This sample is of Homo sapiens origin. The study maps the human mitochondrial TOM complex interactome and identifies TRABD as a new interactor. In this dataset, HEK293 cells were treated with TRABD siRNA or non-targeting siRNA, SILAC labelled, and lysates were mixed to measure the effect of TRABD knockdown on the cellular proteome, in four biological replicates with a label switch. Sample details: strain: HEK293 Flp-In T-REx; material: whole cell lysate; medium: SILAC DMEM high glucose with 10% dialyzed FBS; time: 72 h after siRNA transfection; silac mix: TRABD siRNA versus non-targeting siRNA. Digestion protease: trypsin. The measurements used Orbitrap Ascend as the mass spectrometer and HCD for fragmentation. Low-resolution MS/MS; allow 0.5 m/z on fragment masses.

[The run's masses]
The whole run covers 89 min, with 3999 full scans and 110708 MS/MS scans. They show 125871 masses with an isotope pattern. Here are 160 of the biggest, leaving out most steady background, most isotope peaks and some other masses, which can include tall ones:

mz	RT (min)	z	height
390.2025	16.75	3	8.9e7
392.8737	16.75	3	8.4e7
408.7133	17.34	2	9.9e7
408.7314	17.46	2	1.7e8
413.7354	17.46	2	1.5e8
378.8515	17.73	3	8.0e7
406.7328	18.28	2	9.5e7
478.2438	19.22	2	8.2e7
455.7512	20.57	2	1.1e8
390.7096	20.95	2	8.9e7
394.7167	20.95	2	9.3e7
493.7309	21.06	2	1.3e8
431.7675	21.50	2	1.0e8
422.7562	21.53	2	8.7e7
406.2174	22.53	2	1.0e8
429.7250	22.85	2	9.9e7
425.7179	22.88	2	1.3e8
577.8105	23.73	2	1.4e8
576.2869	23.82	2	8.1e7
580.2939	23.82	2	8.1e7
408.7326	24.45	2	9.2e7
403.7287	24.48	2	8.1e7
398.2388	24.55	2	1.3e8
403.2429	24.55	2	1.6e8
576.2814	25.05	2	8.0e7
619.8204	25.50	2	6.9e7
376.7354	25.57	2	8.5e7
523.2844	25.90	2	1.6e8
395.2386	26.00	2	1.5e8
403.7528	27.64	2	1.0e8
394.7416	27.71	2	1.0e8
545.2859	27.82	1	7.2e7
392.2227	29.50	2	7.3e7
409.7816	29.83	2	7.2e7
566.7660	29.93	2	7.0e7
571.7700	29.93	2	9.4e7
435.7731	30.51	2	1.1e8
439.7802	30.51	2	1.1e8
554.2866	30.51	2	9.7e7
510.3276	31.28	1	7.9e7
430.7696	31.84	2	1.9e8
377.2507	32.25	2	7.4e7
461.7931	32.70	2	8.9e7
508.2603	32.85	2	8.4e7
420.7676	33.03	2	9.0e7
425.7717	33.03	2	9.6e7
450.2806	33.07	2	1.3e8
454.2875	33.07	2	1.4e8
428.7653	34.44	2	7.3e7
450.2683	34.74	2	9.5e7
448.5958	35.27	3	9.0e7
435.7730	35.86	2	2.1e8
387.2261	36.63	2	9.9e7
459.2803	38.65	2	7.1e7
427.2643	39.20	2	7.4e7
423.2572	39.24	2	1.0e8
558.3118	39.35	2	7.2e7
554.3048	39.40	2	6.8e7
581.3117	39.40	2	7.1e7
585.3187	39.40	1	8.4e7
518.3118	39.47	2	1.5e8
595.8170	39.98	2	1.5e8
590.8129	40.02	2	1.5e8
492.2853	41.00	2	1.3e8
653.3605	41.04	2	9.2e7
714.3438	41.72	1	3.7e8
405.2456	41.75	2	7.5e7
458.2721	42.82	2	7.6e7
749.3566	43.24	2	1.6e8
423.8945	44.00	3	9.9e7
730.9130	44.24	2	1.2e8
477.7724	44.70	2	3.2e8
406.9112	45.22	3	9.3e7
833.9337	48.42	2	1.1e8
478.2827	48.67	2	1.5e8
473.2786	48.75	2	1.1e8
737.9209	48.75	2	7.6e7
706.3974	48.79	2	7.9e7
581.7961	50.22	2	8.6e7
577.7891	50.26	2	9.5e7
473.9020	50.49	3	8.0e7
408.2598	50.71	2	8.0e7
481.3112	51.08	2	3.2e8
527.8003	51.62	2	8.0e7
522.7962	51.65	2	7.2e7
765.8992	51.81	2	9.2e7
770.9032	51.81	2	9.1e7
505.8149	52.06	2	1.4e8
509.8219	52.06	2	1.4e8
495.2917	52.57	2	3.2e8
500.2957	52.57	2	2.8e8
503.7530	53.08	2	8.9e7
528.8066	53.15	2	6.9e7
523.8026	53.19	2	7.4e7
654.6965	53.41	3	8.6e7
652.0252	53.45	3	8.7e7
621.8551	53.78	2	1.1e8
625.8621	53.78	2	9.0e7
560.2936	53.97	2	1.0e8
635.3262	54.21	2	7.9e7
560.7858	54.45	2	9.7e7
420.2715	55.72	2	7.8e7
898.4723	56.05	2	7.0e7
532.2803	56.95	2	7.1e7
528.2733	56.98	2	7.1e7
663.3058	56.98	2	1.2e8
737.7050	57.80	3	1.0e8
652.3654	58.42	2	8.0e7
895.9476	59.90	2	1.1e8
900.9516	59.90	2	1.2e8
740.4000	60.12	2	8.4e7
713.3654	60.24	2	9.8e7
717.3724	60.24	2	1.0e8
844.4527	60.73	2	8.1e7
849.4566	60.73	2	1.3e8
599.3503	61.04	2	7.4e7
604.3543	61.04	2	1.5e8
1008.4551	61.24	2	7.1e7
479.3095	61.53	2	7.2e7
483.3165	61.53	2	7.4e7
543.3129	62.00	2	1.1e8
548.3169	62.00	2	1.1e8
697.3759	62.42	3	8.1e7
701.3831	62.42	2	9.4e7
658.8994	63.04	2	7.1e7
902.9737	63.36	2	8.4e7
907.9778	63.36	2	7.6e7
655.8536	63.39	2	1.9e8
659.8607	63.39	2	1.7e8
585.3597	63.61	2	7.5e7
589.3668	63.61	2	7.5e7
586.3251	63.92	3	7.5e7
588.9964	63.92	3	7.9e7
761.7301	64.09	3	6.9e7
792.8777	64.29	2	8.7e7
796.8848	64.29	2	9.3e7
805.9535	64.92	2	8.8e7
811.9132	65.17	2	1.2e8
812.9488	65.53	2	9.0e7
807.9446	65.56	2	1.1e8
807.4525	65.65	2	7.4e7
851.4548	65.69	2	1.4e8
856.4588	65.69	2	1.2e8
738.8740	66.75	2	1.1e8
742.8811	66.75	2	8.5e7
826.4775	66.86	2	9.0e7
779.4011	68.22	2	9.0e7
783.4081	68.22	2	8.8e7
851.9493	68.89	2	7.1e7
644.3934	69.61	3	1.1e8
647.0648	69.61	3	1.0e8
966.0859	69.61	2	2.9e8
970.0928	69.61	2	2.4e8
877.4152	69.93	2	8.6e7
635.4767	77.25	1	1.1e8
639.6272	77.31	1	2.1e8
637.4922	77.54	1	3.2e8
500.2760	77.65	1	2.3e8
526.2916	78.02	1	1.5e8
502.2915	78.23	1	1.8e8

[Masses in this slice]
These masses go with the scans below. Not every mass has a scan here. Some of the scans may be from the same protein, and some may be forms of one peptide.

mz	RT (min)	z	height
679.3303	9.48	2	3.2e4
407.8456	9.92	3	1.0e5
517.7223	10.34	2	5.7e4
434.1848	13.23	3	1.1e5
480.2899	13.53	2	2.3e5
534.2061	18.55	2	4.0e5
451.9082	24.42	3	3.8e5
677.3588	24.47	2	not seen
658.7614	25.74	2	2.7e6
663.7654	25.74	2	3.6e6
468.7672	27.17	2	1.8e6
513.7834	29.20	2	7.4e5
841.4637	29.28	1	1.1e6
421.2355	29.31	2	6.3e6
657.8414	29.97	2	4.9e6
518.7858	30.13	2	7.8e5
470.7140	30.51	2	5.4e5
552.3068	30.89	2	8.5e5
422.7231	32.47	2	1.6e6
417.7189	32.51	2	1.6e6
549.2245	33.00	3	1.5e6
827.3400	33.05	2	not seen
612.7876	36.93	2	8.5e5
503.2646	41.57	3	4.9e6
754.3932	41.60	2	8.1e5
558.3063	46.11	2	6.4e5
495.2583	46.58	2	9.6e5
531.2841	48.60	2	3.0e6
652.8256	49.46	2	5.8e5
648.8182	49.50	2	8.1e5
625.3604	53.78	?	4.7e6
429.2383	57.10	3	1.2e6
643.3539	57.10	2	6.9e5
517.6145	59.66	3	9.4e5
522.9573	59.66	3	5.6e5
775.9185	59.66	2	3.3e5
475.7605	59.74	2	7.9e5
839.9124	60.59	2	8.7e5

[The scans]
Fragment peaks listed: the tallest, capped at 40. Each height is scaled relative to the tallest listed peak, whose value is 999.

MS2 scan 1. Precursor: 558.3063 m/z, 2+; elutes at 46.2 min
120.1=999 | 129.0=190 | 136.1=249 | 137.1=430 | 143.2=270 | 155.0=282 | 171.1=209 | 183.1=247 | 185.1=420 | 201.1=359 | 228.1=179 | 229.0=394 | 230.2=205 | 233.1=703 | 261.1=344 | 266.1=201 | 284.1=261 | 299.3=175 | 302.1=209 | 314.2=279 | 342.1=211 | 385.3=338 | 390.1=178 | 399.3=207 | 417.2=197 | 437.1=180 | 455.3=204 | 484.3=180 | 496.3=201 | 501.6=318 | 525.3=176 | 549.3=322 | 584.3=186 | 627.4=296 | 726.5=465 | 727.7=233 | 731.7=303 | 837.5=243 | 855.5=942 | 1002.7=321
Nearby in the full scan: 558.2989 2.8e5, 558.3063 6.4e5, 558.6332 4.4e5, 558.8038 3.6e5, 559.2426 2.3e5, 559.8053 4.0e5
Peaks accounted for: 120.1 imm(F) | 137.1 y1-H2O | 155.0 y1 | 233.1 a2 | 261.1 b2 | 266.1 y2-H2O | 284.1 y2 | 314.2 y5^2 | 385.3 y3 | 390.1 b3 | 496.3 y4-H2O | 549.3 precursor-H2O^2 | 584.3 b5-H2O | 627.4 y5 | 726.5 y6 | 837.5 y7-H2O | 855.5 y7 | 1002.7 y8
Proposed sequence: LFEVIETEK(+8) (99%)
Source protein: Serine/threonine-protein kinase MARK1 (MARK1, Q9P0L2) (or a close relative)

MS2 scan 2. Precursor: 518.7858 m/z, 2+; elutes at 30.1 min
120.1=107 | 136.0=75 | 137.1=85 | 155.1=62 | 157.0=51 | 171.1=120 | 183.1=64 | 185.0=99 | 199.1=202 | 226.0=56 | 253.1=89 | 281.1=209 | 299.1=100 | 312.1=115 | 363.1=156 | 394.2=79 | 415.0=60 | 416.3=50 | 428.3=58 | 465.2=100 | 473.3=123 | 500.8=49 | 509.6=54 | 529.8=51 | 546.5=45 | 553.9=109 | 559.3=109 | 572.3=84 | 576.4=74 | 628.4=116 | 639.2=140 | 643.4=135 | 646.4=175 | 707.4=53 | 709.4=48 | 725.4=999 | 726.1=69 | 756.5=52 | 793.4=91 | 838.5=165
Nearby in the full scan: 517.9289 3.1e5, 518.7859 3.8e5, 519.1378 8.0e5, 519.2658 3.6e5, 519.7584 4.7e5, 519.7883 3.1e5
Peaks accounted for: 171.1 a2 | 185.0 y1 | 199.1 b2 | 312.1 b3 | 363.1 y6^2 | 428.3 y3 | 628.4 y5 | 707.4 y6-H2O | 725.4 y6 | 838.5 y7
Proposed sequence: TPLPTVNER(+10) (99%)
Source protein: Serine/threonine-protein kinase MARK1 (MARK1, Q9P0L2) (or a close relative)

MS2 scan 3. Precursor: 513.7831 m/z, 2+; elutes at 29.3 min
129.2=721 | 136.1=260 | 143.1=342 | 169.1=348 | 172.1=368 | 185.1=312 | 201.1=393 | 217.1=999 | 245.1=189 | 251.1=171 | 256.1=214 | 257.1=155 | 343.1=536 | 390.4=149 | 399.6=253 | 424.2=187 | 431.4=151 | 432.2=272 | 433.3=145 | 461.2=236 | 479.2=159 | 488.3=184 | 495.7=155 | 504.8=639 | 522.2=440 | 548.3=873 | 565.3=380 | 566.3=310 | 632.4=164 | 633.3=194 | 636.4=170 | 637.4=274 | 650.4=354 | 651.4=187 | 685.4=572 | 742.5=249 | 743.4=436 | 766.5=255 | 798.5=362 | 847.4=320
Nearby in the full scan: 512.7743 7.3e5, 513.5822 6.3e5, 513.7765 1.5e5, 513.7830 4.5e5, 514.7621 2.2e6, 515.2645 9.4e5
Peaks accounted for: 136.1 imm(Y) | 185.1 y1 | 201.1 a2 | 461.2 y3 or b4-H2O | 479.2 b4 | 504.8 precursor-H2O^2 | 548.3 y4 | 685.4 y5 | 798.5 y6
Proposed sequence: EVLHSYLR(+10) (99%)
Source protein: Mitochondrial-processing peptidase subunit alpha (PMPCA, Q10713)

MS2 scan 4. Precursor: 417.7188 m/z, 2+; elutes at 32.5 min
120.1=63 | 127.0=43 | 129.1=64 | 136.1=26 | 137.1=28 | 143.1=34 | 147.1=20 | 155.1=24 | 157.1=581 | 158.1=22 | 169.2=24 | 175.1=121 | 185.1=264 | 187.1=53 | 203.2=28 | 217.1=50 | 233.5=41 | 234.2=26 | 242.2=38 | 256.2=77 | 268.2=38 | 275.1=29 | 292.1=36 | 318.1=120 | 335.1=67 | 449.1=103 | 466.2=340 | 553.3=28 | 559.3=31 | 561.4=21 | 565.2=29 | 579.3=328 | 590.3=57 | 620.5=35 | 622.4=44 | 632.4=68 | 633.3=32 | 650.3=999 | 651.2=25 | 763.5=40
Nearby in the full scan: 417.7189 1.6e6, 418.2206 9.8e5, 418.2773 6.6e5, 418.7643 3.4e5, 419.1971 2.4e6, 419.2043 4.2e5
Peaks accounted for: 157.1 a2 | 175.1 y1 | 185.1 b2 | 256.2 b3 | 318.1 y2-NH3 | 335.1 y2 | 449.1 y3-NH3 | 466.2 y3 | 579.3 y4 | 650.3 y5 | 651.2 y5 13C | 763.5 y6
Proposed sequence: ALAIMC(cam)R (99%)
Source protein: Poly(U)-binding-splicing factor PUF60 (PUF60, Q9UHX1)

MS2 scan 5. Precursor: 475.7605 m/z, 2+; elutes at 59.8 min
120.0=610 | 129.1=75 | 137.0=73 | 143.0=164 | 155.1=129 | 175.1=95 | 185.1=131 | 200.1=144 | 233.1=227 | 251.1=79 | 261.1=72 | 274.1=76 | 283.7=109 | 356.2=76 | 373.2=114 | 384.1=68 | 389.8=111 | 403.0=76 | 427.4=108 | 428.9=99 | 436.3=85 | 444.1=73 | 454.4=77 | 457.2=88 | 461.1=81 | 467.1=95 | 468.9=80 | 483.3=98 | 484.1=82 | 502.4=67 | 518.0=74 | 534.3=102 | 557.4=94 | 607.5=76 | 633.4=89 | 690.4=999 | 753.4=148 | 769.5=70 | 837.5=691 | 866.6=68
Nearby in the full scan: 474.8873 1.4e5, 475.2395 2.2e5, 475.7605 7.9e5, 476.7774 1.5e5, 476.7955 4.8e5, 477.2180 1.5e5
Peaks accounted for: 120.0 imm(F) | 185.1 y1 | 233.1 a2 | 261.1 b2 | 607.5 a6 | 633.4 y5 | 690.4 y6 | 837.5 y7
Proposed sequence: IFGGFLMR(+10) (99%)
Source protein: Acyl-coenzyme A thioesterase 9, mitochondrial (ACOT9, Q9Y305)

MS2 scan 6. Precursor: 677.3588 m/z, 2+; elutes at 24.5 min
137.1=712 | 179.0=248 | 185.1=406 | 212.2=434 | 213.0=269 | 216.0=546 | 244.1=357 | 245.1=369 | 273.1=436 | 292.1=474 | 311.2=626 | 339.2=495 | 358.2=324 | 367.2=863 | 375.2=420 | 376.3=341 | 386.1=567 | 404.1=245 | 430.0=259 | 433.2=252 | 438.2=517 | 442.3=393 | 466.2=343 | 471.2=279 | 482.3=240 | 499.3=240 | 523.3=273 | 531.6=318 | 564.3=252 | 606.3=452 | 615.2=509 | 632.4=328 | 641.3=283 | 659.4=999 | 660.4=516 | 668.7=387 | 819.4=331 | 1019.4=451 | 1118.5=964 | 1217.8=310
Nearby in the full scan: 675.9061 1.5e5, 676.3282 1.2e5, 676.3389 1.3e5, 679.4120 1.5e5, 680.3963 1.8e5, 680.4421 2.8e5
Peaks accounted for: 185.1 y1 | 442.3 y3 | 668.7 precursor-H2O^2 | 819.4 y6 | 1019.4 y8 | 1118.5 y9 | 1217.8 y10
Proposed sequence: K(+8)VVAEVYDQER(+10) (99%)
Source protein: Poly(U)-binding-splicing factor PUF60 (PUF60, Q9UHX1)

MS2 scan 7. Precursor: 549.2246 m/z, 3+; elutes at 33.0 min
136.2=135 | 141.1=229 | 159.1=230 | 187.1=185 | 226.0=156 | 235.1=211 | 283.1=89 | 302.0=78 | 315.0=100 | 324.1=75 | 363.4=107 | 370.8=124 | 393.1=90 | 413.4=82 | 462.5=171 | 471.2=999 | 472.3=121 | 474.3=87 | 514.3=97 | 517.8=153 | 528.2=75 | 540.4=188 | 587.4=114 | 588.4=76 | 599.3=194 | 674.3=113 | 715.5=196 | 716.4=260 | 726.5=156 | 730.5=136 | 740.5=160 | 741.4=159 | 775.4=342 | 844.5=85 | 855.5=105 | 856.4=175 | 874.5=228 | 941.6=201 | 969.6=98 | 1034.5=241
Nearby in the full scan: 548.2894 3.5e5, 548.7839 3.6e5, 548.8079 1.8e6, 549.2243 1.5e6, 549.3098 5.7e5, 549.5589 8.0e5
Peaks accounted for: 136.2 imm(Y) | 159.1 a2 | 187.1 b2 | 302.0 b3 | 514.3 y4 | 517.8 y8^2 | 599.3 y9^2 | 674.3 y5 | 730.5 y11^2 | 775.4 y6 | 874.5 y7 | 1034.5 y8
Proposed sequence: GEDFYC(cam)VTC(cam)HETK (99%)
Source protein: Four and a half LIM domains protein 1 (FHL1, Q13642)

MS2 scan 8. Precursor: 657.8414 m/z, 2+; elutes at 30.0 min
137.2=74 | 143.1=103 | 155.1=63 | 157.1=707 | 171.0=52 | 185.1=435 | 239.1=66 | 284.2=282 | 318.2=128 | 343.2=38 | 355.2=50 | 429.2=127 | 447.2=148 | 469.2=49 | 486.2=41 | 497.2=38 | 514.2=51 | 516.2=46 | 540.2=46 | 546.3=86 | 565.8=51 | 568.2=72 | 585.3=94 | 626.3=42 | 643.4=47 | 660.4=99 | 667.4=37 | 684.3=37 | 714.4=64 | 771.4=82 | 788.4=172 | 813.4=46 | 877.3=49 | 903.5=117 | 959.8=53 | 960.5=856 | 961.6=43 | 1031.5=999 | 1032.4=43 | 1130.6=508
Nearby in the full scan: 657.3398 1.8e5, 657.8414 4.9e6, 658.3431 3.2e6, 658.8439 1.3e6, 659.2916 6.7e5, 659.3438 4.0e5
Peaks accounted for: 137.2 y1-H2O | 155.1 y1 | 157.1 a2 | 185.1 b2 | 284.2 b3 | 318.2 y2 | 355.2 b4 | 429.2 y3-H2O | 447.2 y3 | 516.2 y9^2 | 546.3 y4 | 565.8 y10^2 | 643.4 y5-NH3 | 660.4 y5 | 771.4 y6-NH3 | 788.4 y6 | 903.5 y7 | 960.5 y8 | 961.6 y8 13C | 1031.5 y9 | 1032.4 y9 13C | 1130.6 y10
Proposed sequence: AIVAGDQNVEYK(+8) (99%)
Source protein: Four and a half LIM domains protein 1 (FHL1, Q13642)

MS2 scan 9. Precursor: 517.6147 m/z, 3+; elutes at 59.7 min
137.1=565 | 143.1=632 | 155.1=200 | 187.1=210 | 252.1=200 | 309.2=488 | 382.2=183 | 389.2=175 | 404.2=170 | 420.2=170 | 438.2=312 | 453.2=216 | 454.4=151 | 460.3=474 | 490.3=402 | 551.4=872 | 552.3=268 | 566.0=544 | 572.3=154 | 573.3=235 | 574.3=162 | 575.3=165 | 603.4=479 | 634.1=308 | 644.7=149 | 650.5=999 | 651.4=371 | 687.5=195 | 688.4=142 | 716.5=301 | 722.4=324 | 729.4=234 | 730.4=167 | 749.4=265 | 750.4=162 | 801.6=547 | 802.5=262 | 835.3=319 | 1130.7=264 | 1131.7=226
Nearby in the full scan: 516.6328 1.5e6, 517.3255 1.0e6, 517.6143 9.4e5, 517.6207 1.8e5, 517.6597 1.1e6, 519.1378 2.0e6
Peaks accounted for: 389.2 y3 | 460.3 b4-H2O | 490.3 y4 | 575.3 b5-H2O | 603.4 y5 | 716.5 y6 | 722.4 b6 | 835.3 b7
Proposed sequence: FDSKDEILLTLEK (99%)
Source protein: Mitochondrial-processing peptidase subunit alpha (PMPCA, Q10713)

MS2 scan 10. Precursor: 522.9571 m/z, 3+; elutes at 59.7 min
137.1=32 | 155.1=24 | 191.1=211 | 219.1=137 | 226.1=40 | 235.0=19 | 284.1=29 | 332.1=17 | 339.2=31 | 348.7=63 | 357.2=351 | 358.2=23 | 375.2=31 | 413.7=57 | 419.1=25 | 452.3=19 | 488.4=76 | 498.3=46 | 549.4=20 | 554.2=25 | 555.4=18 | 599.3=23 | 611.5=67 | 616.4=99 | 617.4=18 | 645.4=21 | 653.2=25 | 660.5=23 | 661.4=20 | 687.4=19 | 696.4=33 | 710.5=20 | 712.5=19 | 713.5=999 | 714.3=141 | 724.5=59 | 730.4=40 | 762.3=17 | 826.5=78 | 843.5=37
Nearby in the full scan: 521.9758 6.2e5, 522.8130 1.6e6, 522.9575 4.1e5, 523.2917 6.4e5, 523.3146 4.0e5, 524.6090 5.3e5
Peaks accounted for: 155.1 y1 | 284.1 y2 | 498.3 y4 | 611.5 y5 | 710.5 y12^2 | 724.5 y6 | 730.4 b6 | 843.5 b7
Proposed sequence: FDSK(+8)DEILLTLEK(+8) (99%)
Source protein: Mitochondrial-processing peptidase subunit alpha (PMPCA, Q10713)

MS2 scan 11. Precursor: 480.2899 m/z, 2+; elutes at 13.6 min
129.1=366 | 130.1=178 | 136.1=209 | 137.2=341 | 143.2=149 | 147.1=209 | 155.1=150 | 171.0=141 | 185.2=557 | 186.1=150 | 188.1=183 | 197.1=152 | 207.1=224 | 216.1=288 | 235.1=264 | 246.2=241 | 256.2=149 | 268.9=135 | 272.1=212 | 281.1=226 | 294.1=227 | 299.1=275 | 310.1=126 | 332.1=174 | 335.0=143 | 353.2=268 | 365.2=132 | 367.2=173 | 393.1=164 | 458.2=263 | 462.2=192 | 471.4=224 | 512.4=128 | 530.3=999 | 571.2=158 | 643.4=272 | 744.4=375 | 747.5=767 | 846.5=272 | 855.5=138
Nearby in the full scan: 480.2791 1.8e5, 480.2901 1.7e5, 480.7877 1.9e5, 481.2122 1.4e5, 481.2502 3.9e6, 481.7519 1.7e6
Peaks accounted for: 137.2 y1-H2O | 155.1 y1 | 185.2 a2 | 256.2 y2 | 353.2 y3 | 747.5 y6 | 846.5 y7
Proposed sequence: LVEEK(+8)PTK(+8) (99%)
Source protein: Tripeptidyl-peptidase 2 (TPP2, P29144)

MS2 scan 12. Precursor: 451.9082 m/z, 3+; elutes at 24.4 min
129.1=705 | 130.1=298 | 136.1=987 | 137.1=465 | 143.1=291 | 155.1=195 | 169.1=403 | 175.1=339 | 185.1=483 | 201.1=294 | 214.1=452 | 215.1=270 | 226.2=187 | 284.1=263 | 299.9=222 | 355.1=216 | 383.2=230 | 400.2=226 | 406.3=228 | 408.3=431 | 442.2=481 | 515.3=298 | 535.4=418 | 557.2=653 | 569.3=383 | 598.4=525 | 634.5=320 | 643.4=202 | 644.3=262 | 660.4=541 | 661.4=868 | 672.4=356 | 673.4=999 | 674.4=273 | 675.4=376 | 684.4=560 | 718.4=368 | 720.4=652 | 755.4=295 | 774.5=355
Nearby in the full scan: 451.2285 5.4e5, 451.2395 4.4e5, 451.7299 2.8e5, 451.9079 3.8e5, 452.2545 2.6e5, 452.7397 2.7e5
Peaks accounted for: 136.1 imm(Y) | 185.1 y1 | 406.3 b4 | 442.2 y3 | 535.4 b5 | 557.2 y4 | 634.5 b6 | 720.4 y5
Proposed sequence: K(+8)VVAEVYDQER(+10) (99%)
Source protein: Poly(U)-binding-splicing factor PUF60 (PUF60, Q9UHX1)

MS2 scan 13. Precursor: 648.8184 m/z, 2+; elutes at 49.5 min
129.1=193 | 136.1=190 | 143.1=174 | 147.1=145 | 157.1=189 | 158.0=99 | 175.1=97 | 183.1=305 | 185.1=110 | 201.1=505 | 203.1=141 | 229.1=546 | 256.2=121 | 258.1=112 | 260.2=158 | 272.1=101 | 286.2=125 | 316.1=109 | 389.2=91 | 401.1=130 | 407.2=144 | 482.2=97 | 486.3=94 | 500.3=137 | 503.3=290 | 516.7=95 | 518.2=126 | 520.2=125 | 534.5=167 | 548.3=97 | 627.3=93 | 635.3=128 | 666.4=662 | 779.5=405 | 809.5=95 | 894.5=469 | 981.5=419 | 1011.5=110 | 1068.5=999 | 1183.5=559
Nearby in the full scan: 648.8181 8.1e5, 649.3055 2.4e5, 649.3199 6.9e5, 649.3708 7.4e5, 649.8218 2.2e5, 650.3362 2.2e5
Peaks accounted for: 129.1 y1-H2O | 136.1 imm(Y) | 147.1 y1 | 201.1 a2 | 229.1 b2 | 260.2 y2 | 316.1 b3 | 389.2 y3 | 482.2 y8-H2O^2 | 486.3 y4-NH3 | 503.3 y4 | 518.2 b5 | 666.4 y5 | 779.5 y6 | 894.5 y7 | 981.5 y8 | 1068.5 y9 | 1183.5 y10
Proposed sequence: LDSSDIYNELK (99%)
Source protein: Tripeptidyl-peptidase 2 (TPP2, P29144)

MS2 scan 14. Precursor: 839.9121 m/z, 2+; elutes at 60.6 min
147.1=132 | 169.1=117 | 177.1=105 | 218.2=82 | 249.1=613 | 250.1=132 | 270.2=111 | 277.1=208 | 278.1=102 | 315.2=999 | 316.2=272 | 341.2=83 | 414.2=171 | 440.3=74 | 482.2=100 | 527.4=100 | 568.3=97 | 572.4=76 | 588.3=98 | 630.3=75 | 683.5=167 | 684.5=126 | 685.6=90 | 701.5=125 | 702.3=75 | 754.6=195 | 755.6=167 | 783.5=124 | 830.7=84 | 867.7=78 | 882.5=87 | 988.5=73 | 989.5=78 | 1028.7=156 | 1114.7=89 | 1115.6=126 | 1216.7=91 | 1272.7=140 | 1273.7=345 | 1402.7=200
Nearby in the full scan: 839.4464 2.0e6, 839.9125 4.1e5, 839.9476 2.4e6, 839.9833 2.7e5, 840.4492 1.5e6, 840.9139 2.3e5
Peaks accounted for: 270.2 y2 | 278.1 b2 | 482.2 y4 | 701.5 y12^2 | 783.5 y7 | 882.5 y8 | 1273.7 y11
Proposed sequence: YNQPFFVTSLPDDK(+8) (99%)
Source protein: Tripeptidyl-peptidase 2 (TPP2, P29144)

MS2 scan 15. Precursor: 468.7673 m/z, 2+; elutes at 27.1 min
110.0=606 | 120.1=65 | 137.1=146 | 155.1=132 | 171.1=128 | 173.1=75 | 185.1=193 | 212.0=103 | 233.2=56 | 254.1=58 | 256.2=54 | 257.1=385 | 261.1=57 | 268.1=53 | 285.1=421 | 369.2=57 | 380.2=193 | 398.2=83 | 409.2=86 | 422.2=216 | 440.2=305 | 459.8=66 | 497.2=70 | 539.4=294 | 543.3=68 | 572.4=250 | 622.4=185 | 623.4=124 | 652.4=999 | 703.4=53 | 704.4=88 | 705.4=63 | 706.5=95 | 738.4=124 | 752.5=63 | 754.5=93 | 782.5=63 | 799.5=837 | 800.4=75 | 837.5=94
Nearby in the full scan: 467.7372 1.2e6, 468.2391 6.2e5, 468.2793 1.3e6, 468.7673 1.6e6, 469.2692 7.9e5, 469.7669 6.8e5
Peaks accounted for: 120.1 imm(F) | 185.1 y1 | 254.1 y2-H2O | 257.1 a2 | 268.1 b2-NH3 | 285.1 b2 | 380.2 b3-H2O | 398.2 b3 | 422.2 y4-H2O | 440.2 y4 | 459.8 precursor-H2O^2 | 497.2 b4 | 539.4 y5 | 652.4 y6 | 752.5 b7 | 782.5 y7-NH3 | 799.5 y7 | 800.4 y7 13C
Proposed sequence: HFIVPASR(+10) (80%) or HFLVPASR(+10) (20%)
The sequence fits with Ile and with Leu.
Source protein: Centromere protein V (CENPV, Q7Z7K6) (or a close relative)

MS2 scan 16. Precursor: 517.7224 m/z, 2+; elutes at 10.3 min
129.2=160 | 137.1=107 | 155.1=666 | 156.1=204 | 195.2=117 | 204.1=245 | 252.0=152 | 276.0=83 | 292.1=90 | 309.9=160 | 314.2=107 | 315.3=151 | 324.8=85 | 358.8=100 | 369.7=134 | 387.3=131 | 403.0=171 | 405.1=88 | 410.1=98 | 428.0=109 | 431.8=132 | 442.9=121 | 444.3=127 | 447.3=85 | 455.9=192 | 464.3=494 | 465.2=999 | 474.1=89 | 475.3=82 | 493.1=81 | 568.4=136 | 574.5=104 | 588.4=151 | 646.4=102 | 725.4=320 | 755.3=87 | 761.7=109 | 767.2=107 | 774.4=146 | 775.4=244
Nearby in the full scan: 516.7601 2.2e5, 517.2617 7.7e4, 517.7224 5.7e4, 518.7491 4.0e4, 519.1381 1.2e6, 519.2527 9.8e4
Peaks accounted for: 137.1 y1-H2O | 155.1 y1 | 292.1 b3-H2O | 309.9 b3 | 410.1 y3-H2O | 428.0 y3 | 431.8 y6^2 or b7-H2O^2 | 447.3 b4 | 588.4 y4 | 725.4 y5 | 767.2 b6
Proposed sequence: DGHHC(cam)C(cam)LK(+8) (99%)
Source protein: Four and a half LIM domains protein 1 (FHL1, Q13642)

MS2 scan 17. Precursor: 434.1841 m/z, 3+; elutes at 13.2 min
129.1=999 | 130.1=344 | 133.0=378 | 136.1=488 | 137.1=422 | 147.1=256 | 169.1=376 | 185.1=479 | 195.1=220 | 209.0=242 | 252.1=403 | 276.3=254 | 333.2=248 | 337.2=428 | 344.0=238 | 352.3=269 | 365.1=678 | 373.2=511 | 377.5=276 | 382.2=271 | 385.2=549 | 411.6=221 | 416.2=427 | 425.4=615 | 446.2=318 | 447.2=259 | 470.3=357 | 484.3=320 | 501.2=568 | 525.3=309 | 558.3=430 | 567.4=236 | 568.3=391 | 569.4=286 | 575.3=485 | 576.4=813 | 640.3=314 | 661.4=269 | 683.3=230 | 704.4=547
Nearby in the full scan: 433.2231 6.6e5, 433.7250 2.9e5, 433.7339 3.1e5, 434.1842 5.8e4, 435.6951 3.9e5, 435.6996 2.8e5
Peaks accounted for: 185.1 y1 | 195.1 b2 | 252.1 b3 | 365.1 b4 | 373.2 y3 | 501.2 y4 | 525.3 y8^2 or b5 | 640.3 b6 | 661.4 y5
Proposed sequence: HGGIC(cam)DC(cam)QTSR(+10) (99%)
Source protein: Mitochondrial-processing peptidase subunit alpha (PMPCA, Q10713)

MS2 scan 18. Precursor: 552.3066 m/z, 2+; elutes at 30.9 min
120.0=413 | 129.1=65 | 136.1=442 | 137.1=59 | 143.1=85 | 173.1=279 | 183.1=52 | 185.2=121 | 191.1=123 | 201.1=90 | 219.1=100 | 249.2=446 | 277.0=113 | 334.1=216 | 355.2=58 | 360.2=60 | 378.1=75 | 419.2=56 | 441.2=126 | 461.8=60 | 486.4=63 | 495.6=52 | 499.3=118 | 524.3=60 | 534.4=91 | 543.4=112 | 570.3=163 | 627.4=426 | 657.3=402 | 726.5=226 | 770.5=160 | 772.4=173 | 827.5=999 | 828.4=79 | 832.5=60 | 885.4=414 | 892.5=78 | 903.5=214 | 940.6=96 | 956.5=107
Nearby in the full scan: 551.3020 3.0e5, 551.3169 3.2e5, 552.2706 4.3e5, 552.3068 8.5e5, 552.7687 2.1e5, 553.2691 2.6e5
Peaks accounted for: 185.2 y1 | 249.2 a2 | 360.2 b3-H2O | 378.1 b3 | 461.8 y8-H2O^2 | 499.3 y4 | 543.4 precursor-H2O^2 | 627.4 y5 | 726.5 y6 | 827.5 y7 | 828.4 y7 13C | 940.6 y8
Proposed sequence: YLTVQNTVR(+10) (99%)
Source protein: Acyl-coenzyme A thioesterase 9, mitochondrial (ACOT9, Q9Y305)

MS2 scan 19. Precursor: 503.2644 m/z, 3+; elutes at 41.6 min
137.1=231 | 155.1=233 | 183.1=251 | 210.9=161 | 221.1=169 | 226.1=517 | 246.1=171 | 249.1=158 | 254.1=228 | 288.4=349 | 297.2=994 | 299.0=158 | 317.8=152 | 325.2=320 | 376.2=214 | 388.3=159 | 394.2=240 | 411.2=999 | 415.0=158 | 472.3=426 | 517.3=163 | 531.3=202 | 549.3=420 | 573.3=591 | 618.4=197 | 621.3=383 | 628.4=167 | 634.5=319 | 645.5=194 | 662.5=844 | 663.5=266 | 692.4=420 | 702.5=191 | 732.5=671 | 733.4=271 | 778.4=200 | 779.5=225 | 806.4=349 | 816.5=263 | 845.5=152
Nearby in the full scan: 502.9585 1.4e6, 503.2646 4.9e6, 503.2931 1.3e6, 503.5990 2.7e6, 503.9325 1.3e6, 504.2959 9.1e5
Peaks accounted for: 137.1 y1-H2O | 155.1 y1 | 226.1 y2 | 246.1 a2 | 325.2 y3 | 411.2 b3 | 472.3 y4 | 549.3 y10^2 | 573.3 y5 | 621.3 b5 | 692.4 b6 | 702.5 y6 | 806.4 b7 | 816.5 y7
Proposed sequence: C(cam)LHPLANETFVAK(+8) (99%)
Source protein: Four and a half LIM domains protein 1 (FHL1, Q13642)

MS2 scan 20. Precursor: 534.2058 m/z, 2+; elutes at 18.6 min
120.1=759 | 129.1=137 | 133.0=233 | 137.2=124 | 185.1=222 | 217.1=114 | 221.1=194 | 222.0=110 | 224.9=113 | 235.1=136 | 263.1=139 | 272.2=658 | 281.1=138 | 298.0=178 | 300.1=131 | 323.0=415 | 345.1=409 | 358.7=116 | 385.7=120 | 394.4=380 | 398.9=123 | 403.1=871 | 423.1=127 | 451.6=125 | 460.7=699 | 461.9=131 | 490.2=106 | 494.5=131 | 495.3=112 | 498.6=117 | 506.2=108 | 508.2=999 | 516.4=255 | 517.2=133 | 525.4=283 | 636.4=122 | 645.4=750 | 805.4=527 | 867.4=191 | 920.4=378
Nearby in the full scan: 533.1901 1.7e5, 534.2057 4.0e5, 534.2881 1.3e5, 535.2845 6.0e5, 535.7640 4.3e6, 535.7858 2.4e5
Peaks accounted for: 185.1 y1 | 235.1 a2 | 263.1 b2 | 323.0 y4^2 | 345.1 y2 | 403.1 y5^2 | 423.1 b3 | 460.7 y6^2 | 490.2 y3-H2O | 508.2 y3 | 525.4 precursor-H2O^2 | 645.4 y4 | 805.4 y5 | 920.4 y6
Proposed sequence: FDC(cam)HYC(cam)R(+10) (99%)
Source protein: Four and a half LIM domains protein 1 (FHL1, Q13642)

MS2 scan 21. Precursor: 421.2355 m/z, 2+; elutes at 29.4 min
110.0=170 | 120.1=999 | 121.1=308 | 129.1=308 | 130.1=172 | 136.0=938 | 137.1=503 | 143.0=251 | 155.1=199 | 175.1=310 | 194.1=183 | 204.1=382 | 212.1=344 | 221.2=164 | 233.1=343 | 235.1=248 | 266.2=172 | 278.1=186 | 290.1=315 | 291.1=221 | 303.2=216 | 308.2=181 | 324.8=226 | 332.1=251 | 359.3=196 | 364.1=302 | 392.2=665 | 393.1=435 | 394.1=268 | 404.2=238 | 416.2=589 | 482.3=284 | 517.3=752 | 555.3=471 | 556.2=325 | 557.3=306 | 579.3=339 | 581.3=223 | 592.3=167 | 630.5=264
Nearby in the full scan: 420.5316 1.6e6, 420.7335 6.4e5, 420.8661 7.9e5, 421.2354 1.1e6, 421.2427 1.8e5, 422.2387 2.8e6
Peaks accounted for: 120.1 imm(F) | 155.1 y1 | 194.1 b2-H2O or y2-H2O | 212.1 y2 or b2 | 308.2 b3-NH3 | 359.3 y3 | 364.1 y7^2 | 416.2 y4 | 517.3 y5 | 630.5 y6
Proposed sequence: NPITGFGK(+8) (99%)
Source protein: a variant or close relative of Four and a half LIM domains protein 1 (FHL1, Q13642)

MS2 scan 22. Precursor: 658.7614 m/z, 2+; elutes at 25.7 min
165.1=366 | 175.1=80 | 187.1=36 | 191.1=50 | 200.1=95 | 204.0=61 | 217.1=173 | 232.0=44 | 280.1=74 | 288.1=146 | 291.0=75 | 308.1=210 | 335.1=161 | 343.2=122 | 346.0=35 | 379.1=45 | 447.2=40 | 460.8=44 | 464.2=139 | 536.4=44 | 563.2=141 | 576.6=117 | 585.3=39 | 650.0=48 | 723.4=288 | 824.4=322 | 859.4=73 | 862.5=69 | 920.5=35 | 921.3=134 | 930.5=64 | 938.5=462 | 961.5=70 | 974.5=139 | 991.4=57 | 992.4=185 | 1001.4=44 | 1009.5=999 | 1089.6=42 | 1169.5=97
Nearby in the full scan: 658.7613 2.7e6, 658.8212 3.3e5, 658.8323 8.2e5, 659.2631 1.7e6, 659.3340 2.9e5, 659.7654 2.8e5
Peaks accounted for: 175.1 y1 | 280.1 a2 | 308.1 b2 | 335.1 y2 | 379.1 b3 | 447.2 y3-NH3 | 460.8 y7-H2O^2 | 464.2 y3 | 563.2 y4 | 585.3 y9^2 | 650.0 precursor-H2O^2 | 723.4 y5 | 824.4 y6 | 920.5 y7-H2O | 921.3 y7-NH3 | 938.5 y7 | 991.4 y8-H2O | 992.4 y8-NH3 | 1009.5 y8 | 1169.5 y9
Proposed sequence: FC(cam)ANTC(cam)VEC(cam)R (99%)
Source protein: Four and a half LIM domains protein 1 (FHL1, Q13642)

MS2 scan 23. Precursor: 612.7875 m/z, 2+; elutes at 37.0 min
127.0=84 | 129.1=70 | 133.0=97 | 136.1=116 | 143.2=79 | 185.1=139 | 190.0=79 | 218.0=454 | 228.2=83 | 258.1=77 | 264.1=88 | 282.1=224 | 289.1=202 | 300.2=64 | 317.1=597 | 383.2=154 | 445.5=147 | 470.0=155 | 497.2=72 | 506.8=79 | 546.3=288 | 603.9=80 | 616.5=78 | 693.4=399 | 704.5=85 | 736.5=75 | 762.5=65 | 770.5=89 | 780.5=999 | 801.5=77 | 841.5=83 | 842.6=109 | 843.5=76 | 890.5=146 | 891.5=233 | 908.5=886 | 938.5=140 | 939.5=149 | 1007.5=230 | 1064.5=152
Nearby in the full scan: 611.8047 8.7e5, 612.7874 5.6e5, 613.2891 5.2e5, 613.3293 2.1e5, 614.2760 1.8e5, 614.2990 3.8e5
Peaks accounted for: 133.0 a1 | 136.1 imm(Y) | 185.1 y1 | 190.0 a2 | 218.0 b2 | 282.1 y2 | 289.1 a3 | 300.2 b3-NH3 | 317.1 b3 | 383.2 y3 | 546.3 y4 | 603.9 precursor-H2O^2 | 693.4 y5 | 762.5 y6-H2O | 780.5 y6 | 890.5 y7-H2O | 891.5 y7-NH3 | 908.5 y7 | 1007.5 y8 | 1064.5 y9
Proposed sequence: C(cam)GVQSFYTPR(+10) (99%)
Source protein: Centromere protein V (CENPV, Q7Z7K6)

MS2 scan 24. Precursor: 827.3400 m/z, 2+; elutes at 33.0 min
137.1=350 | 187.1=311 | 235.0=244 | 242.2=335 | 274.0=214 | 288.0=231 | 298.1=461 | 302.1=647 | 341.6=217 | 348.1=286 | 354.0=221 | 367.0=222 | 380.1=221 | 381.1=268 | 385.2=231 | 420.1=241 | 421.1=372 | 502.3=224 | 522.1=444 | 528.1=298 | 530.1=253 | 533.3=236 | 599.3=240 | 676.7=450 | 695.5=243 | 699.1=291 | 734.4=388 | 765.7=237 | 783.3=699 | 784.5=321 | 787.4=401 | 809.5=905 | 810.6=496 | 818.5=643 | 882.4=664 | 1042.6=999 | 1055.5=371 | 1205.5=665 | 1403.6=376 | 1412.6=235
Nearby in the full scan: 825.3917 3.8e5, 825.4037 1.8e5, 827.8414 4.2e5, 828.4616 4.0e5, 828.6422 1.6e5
Against scan 7, the neutral mass is about 8.01 Da heavier. The peaks in common include that scan's b2 and b3. Moved by the same mass, divided by the ion's charge: scan 7's y6 to 783.3, y7 to 882.4, y8 to 1042.6, y11^2 to 734.4.
Peaks accounted for: 137.1 y1-H2O | 187.1 b2 | 274.0 a3 | 302.1 b3 | 385.2 y3 | 522.1 y4 or y8^2 | 676.7 y10^2 | 734.4 y11^2 | 783.3 y6 | 784.5 y6 13C | 818.5 precursor-H2O^2 | 882.4 y7 | 1042.6 y8 | 1205.5 y9
Proposed sequence: GEDFYC(cam)VTC(cam)HETK(+8) (99%)
Source protein: Four and a half LIM domains protein 1 (FHL1, Q13642)

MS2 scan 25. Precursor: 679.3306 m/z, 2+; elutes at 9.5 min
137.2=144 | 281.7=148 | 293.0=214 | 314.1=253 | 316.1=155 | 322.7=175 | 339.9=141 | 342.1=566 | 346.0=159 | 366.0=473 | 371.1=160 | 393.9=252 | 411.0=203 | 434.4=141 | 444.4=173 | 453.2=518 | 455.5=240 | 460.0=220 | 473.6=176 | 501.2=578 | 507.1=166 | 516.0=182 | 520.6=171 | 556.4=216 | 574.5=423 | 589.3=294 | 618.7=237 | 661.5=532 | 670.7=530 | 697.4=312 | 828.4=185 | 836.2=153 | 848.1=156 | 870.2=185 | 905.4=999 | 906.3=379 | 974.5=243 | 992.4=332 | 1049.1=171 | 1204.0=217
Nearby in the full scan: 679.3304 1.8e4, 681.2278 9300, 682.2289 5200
Peaks accounted for: 137.2 y1-H2O | 366.0 y3 | 453.2 y4 | 661.5 b5 | 670.7 precursor-H2O^2 | 697.4 y6 | 905.4 b7 | 906.3 b7 13C | 974.5 b8-H2O | 992.4 b8
Proposed sequence: K(+8)R(+10)NEDEDSPNK(+8) (60%) or anything else (40%)
Source protein: Large ribosomal subunit protein eL31 (RPL31, P62899), if the peptide is right

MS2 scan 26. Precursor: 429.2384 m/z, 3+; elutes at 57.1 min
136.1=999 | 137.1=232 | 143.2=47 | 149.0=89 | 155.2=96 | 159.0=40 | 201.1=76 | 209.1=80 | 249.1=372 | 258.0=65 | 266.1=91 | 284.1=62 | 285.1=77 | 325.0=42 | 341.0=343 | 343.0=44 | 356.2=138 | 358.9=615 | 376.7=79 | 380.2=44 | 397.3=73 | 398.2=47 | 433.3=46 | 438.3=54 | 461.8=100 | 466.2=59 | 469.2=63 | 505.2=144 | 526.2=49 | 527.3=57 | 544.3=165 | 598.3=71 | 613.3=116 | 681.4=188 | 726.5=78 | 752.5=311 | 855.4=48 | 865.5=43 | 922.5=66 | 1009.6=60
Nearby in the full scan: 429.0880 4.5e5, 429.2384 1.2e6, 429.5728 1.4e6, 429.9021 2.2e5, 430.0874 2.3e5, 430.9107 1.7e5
Peaks accounted for: 136.1 imm(Y) | 155.2 y1 | 249.1 a2 | 266.1 y2-H2O | 284.1 y2 | 341.0 y5^2 | 376.7 y6^2 | 380.2 y3-NH3 | 397.3 y3 | 433.3 y7^2 | 461.8 y8^2 | 505.2 y9^2 | 527.3 y4-NH3 | 544.3 y4 | 681.4 y5 | 752.5 y6 | 865.5 y7 | 922.5 y8 | 1009.6 y9
Proposed sequence: YLSGIAHFLEK(+8) (99%)
Source protein: Mitochondrial-processing peptidase subunit alpha (PMPCA, Q10713)

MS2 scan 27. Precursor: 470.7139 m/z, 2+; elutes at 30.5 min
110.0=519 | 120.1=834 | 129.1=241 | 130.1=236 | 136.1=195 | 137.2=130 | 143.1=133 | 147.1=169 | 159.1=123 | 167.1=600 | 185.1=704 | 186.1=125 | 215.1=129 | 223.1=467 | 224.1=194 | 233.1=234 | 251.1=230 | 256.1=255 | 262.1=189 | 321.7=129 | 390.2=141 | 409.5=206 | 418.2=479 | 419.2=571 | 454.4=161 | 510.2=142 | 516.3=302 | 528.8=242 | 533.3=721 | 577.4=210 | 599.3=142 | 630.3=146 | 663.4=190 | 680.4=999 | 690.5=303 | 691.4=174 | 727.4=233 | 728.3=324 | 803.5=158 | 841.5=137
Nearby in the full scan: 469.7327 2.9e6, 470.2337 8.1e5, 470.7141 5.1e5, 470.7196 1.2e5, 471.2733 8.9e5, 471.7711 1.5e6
Peaks accounted for: 120.1 imm(F) | 136.1 imm(Y) | 167.1 y1-H2O | 185.1 y1 | 233.1 a2 | 256.1 y2 | 390.2 b3-H2O | 419.2 y3 | 516.3 y4-NH3 | 533.3 y4 | 680.4 y5
Proposed sequence: EMFNYAR(+10) (99%)
Source protein: 26S proteasome regulatory subunit 10B (PSMC6, P62333)

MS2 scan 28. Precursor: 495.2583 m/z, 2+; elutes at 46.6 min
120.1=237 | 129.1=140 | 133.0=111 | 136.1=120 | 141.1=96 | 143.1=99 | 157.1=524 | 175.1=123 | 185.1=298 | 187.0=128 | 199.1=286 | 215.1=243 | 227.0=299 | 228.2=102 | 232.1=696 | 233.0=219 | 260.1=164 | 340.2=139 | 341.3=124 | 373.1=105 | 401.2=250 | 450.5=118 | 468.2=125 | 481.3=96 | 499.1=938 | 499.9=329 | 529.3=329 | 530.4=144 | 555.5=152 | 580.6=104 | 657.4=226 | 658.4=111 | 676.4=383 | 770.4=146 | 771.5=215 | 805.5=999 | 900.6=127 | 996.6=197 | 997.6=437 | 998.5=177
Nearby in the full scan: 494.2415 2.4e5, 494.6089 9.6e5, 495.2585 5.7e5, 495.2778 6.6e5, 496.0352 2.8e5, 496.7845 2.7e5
Peaks accounted for: 120.1 imm(F) | 157.1 a2 | 185.1 y1 or b2 | 529.3 y4 | 530.4 y4 13C | 676.4 y5 | 805.5 y6
Proposed sequence: AIEFC(cam)IAR(+10) (99%)
Source protein: Tripeptidyl-peptidase 2 (TPP2, P29144)

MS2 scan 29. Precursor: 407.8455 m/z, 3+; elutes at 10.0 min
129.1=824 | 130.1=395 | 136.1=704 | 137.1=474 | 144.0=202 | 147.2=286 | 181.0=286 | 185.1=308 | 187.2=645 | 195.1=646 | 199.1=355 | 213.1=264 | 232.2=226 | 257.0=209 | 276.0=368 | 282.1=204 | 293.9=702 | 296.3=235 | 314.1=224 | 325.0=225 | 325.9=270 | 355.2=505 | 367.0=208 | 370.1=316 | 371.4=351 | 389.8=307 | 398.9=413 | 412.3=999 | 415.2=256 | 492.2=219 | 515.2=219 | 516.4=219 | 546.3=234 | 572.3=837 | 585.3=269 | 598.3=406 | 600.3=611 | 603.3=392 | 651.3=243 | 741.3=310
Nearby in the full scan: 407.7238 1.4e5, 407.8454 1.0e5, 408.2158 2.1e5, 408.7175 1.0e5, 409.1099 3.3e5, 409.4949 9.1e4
Peaks accounted for: 185.1 y1 | 257.0 b5^2 | 296.3 b3 | 325.9 b6^2 | 355.2 y3 | 412.3 y4 | 492.2 y9^2 | 572.3 y5
Proposed sequence: HTGGC(cam)HC(cam)GAVR(+10) (99%)
Source protein: Centromere protein V (CENPV, Q7Z7K6) (or a close relative)

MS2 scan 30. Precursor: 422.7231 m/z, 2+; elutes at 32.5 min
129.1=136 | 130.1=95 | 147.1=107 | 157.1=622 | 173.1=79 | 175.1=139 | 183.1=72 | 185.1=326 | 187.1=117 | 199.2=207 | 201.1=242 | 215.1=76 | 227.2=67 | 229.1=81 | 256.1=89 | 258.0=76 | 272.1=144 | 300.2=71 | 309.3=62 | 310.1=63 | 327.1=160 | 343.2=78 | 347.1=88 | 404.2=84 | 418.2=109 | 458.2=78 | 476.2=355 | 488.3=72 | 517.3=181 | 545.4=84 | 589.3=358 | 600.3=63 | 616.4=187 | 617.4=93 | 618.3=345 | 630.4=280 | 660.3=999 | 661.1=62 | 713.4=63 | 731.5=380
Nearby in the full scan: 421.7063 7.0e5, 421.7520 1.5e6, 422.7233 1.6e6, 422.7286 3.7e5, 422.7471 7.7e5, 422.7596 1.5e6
Compared with scan 4, this peptide measures about 10.01 Da heavier. The peaks in common include that scan's b3. Shifted by that mass: scan 4's y3 to 476.2, y4 to 589.3, y5 to 660.3.
Peaks accounted for: 157.1 a2 | 185.1 y1 or b2 | 256.1 b3 | 327.1 y2-H2O | 458.2 y3-H2O | 476.2 y3 | 589.3 y4 | 660.3 y5 | 661.1 y5 13C
Proposed sequence: ALAIMC(cam)R(+10) (98%)
Source protein: Poly(U)-binding-splicing factor PUF60 (PUF60, Q9UHX1)

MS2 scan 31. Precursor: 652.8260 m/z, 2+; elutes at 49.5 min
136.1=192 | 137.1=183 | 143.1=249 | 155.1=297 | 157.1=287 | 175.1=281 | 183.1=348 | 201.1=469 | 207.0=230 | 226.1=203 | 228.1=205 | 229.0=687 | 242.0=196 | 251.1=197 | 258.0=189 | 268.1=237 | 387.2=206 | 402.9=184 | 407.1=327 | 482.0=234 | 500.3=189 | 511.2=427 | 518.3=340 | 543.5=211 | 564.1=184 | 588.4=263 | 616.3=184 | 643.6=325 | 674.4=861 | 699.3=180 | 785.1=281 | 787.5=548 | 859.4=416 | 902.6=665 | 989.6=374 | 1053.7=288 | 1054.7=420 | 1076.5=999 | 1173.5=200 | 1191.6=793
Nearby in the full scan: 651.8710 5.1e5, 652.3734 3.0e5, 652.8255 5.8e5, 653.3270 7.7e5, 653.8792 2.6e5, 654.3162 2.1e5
Compared with scan 13, the neutral mass is about 8.02 Da heavier. Recurring here: scan 13's b2 and b5. Shifted by that mass: that scan's y1 to 155.1, y2 to 268.1, y4 to 511.2, y5 to 674.4, y6 to 787.5.
Peaks accounted for: 136.1 imm(Y) | 155.1 y1 | 201.1 a2 | 229.0 b2 | 251.1 y2-NH3 | 268.1 y2 | 500.3 b5-H2O | 511.2 y4 | 518.3 b5 | 643.6 precursor-H2O^2 | 674.4 y5 | 787.5 y6 | 902.6 y7 | 989.6 y8 | 1076.5 y9 | 1173.5 y10-H2O | 1191.6 y10
Proposed sequence: LDSSDIYNELK(+8) (99%)
Source protein: Tripeptidyl-peptidase 2 (TPP2, P29144)

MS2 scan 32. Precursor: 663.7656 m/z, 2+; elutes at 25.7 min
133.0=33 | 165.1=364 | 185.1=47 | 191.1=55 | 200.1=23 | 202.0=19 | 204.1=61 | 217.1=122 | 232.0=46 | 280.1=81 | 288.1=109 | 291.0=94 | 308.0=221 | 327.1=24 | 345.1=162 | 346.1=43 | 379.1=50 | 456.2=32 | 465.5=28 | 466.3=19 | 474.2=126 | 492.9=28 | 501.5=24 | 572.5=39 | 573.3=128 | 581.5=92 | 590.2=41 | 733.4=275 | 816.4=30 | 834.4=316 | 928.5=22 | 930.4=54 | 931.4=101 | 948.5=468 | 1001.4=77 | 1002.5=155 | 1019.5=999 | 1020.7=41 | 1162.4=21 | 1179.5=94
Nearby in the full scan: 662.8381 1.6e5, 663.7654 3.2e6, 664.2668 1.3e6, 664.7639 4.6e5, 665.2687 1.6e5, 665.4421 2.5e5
Relative to scan 22, this peptide measures about 10.01 Da heavier. Recurring here: that scan's b2 and b3. Moved by the same mass: that scan's y1 to 185.1, y2 to 345.1, y3 to 474.2, y4 to 573.3, y5 to 733.4.
Peaks accounted for: 185.1 y1 | 280.1 a2 | 291.0 b2-NH3 | 308.0 b2 | 327.1 y2-H2O | 345.1 y2 | 379.1 b3 | 456.2 y3-H2O | 474.2 y3 | 573.3 y4 | 581.5 y9-H2O^2 | 590.2 y9^2 | 733.4 y5 | 816.4 y6-H2O | 834.4 y6 | 930.4 y7-H2O | 931.4 y7-NH3 | 948.5 y7 | 1001.4 y8-H2O | 1002.5 y8-NH3 | 1019.5 y8 | 1162.4 y9-NH3 | 1179.5 y9
Proposed sequence: FC(cam)ANTC(cam)VEC(cam)R(+10) (99%)
Source protein: Four and a half LIM domains protein 1 (FHL1, Q13642)

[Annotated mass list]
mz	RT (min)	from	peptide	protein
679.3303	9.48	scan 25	K(+8)R(+10)NEDEDSPNK(+8) (uncertain)	RPL31, if the peptide is right
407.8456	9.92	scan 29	HTGGC(cam)HC(cam)GAVR(+10)	CENPV (or a close relative)
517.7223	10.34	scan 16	DGHHC(cam)C(cam)LK(+8)	FHL1
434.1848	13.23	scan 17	HGGIC(cam)DC(cam)QTSR(+10)	PMPCA
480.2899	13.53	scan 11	LVEEK(+8)PTK(+8)	TPP2
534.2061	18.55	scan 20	FDC(cam)HYC(cam)R(+10)	FHL1
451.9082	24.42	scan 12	K(+8)VVAEVYDQER(+10)	PUF60
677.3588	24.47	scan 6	K(+8)VVAEVYDQER(+10)	PUF60
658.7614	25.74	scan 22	FC(cam)ANTC(cam)VEC(cam)R	FHL1
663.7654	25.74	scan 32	FC(cam)ANTC(cam)VEC(cam)R(+10)	FHL1
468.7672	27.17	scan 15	HFIVPASR(+10) (I or L uncertain)	CENPV (or a close relative)
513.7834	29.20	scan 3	EVLHSYLR(+10)	PMPCA
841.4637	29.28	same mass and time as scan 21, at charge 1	NPITGFGK(+8)	a variant or close relative of FHL1
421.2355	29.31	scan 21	NPITGFGK(+8)	a variant or close relative of FHL1
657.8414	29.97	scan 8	AIVAGDQNVEYK(+8)	FHL1
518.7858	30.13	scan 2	TPLPTVNER(+10)	MARK1 (or a close relative)
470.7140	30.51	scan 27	EMFNYAR(+10)	PSMC6
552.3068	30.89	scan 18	YLTVQNTVR(+10)	ACOT9
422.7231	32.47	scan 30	ALAIMC(cam)R(+10)	PUF60
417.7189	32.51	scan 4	ALAIMC(cam)R	PUF60
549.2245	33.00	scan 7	GEDFYC(cam)VTC(cam)HETK	FHL1
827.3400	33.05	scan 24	GEDFYC(cam)VTC(cam)HETK(+8)	FHL1
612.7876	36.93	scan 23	C(cam)GVQSFYTPR(+10)	CENPV
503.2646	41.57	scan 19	C(cam)LHPLANETFVAK(+8)	FHL1
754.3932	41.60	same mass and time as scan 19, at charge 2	C(cam)LHPLANETFVAK(+8)	FHL1
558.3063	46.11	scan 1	LFEVIETEK(+8)	MARK1 (or a close relative)
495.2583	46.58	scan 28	AIEFC(cam)IAR(+10)	TPP2
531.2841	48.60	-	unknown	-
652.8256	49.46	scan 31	LDSSDIYNELK(+8)	TPP2
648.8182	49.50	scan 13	LDSSDIYNELK	TPP2
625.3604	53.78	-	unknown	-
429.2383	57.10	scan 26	YLSGIAHFLEK(+8)	PMPCA
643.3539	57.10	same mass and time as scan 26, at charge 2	YLSGIAHFLEK(+8)	PMPCA
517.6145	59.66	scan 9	FDSKDEILLTLEK	PMPCA
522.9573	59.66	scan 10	FDSK(+8)DEILLTLEK(+8)	PMPCA
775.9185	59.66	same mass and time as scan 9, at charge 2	FDSKDEILLTLEK	PMPCA
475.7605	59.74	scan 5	IFGGFLMR(+10)	ACOT9
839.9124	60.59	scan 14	YNQPFFVTSLPDDK(+8)	TPP2

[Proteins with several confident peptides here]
- Scans 1 and 2: 2 peptides of Serine/threonine-protein kinase MARK1 (MARK1, Q9P0L2). These scans cover residues 5-13 and 122-130 of its 795 residues. Each could also come from a close relative.
- Scans 3, 9, 10, 17 and 26: 4 peptides of Mitochondrial-processing peptidase subunit alpha (PMPCA, Q10713). These scans cover residues 104-114, 123-146 and 236-243 of its 525 residues.
- Scans 4, 6, 12 and 30: 2 peptides of Poly(U)-binding-splicing factor PUF60 (PUF60, Q9UHX1). These scans cover residues 124-130 and 541-551 of its 559 residues.
- Scans 5 and 18: 2 peptides of Acyl-coenzyme A thioesterase 9, mitochondrial (ACOT9, Q9Y305). These scans cover residues 104-112 and 310-317 of its 439 residues.
- Scans 7, 8, 16, 19, 20, 21, 22, 24 and 32: 7 peptides of Four and a half LIM domains protein 1 (FHL1, Q13642) or of its close relatives.
- Scans 11, 13, 14, 28 and 31: 4 peptides of Tripeptidyl-peptidase 2 (TPP2, P29144). These scans cover residues 729-736, 945-958, 1036-1046 and 1205-1212 of its 1249 residues.
- Scans 15, 23 and 29: 3 peptides of Centromere protein V (CENPV, Q7Z7K6). These scans cover residues 148-158, 184-191 and 219-228 of its 275 residues. 2 of the peptides could also come from a close relative.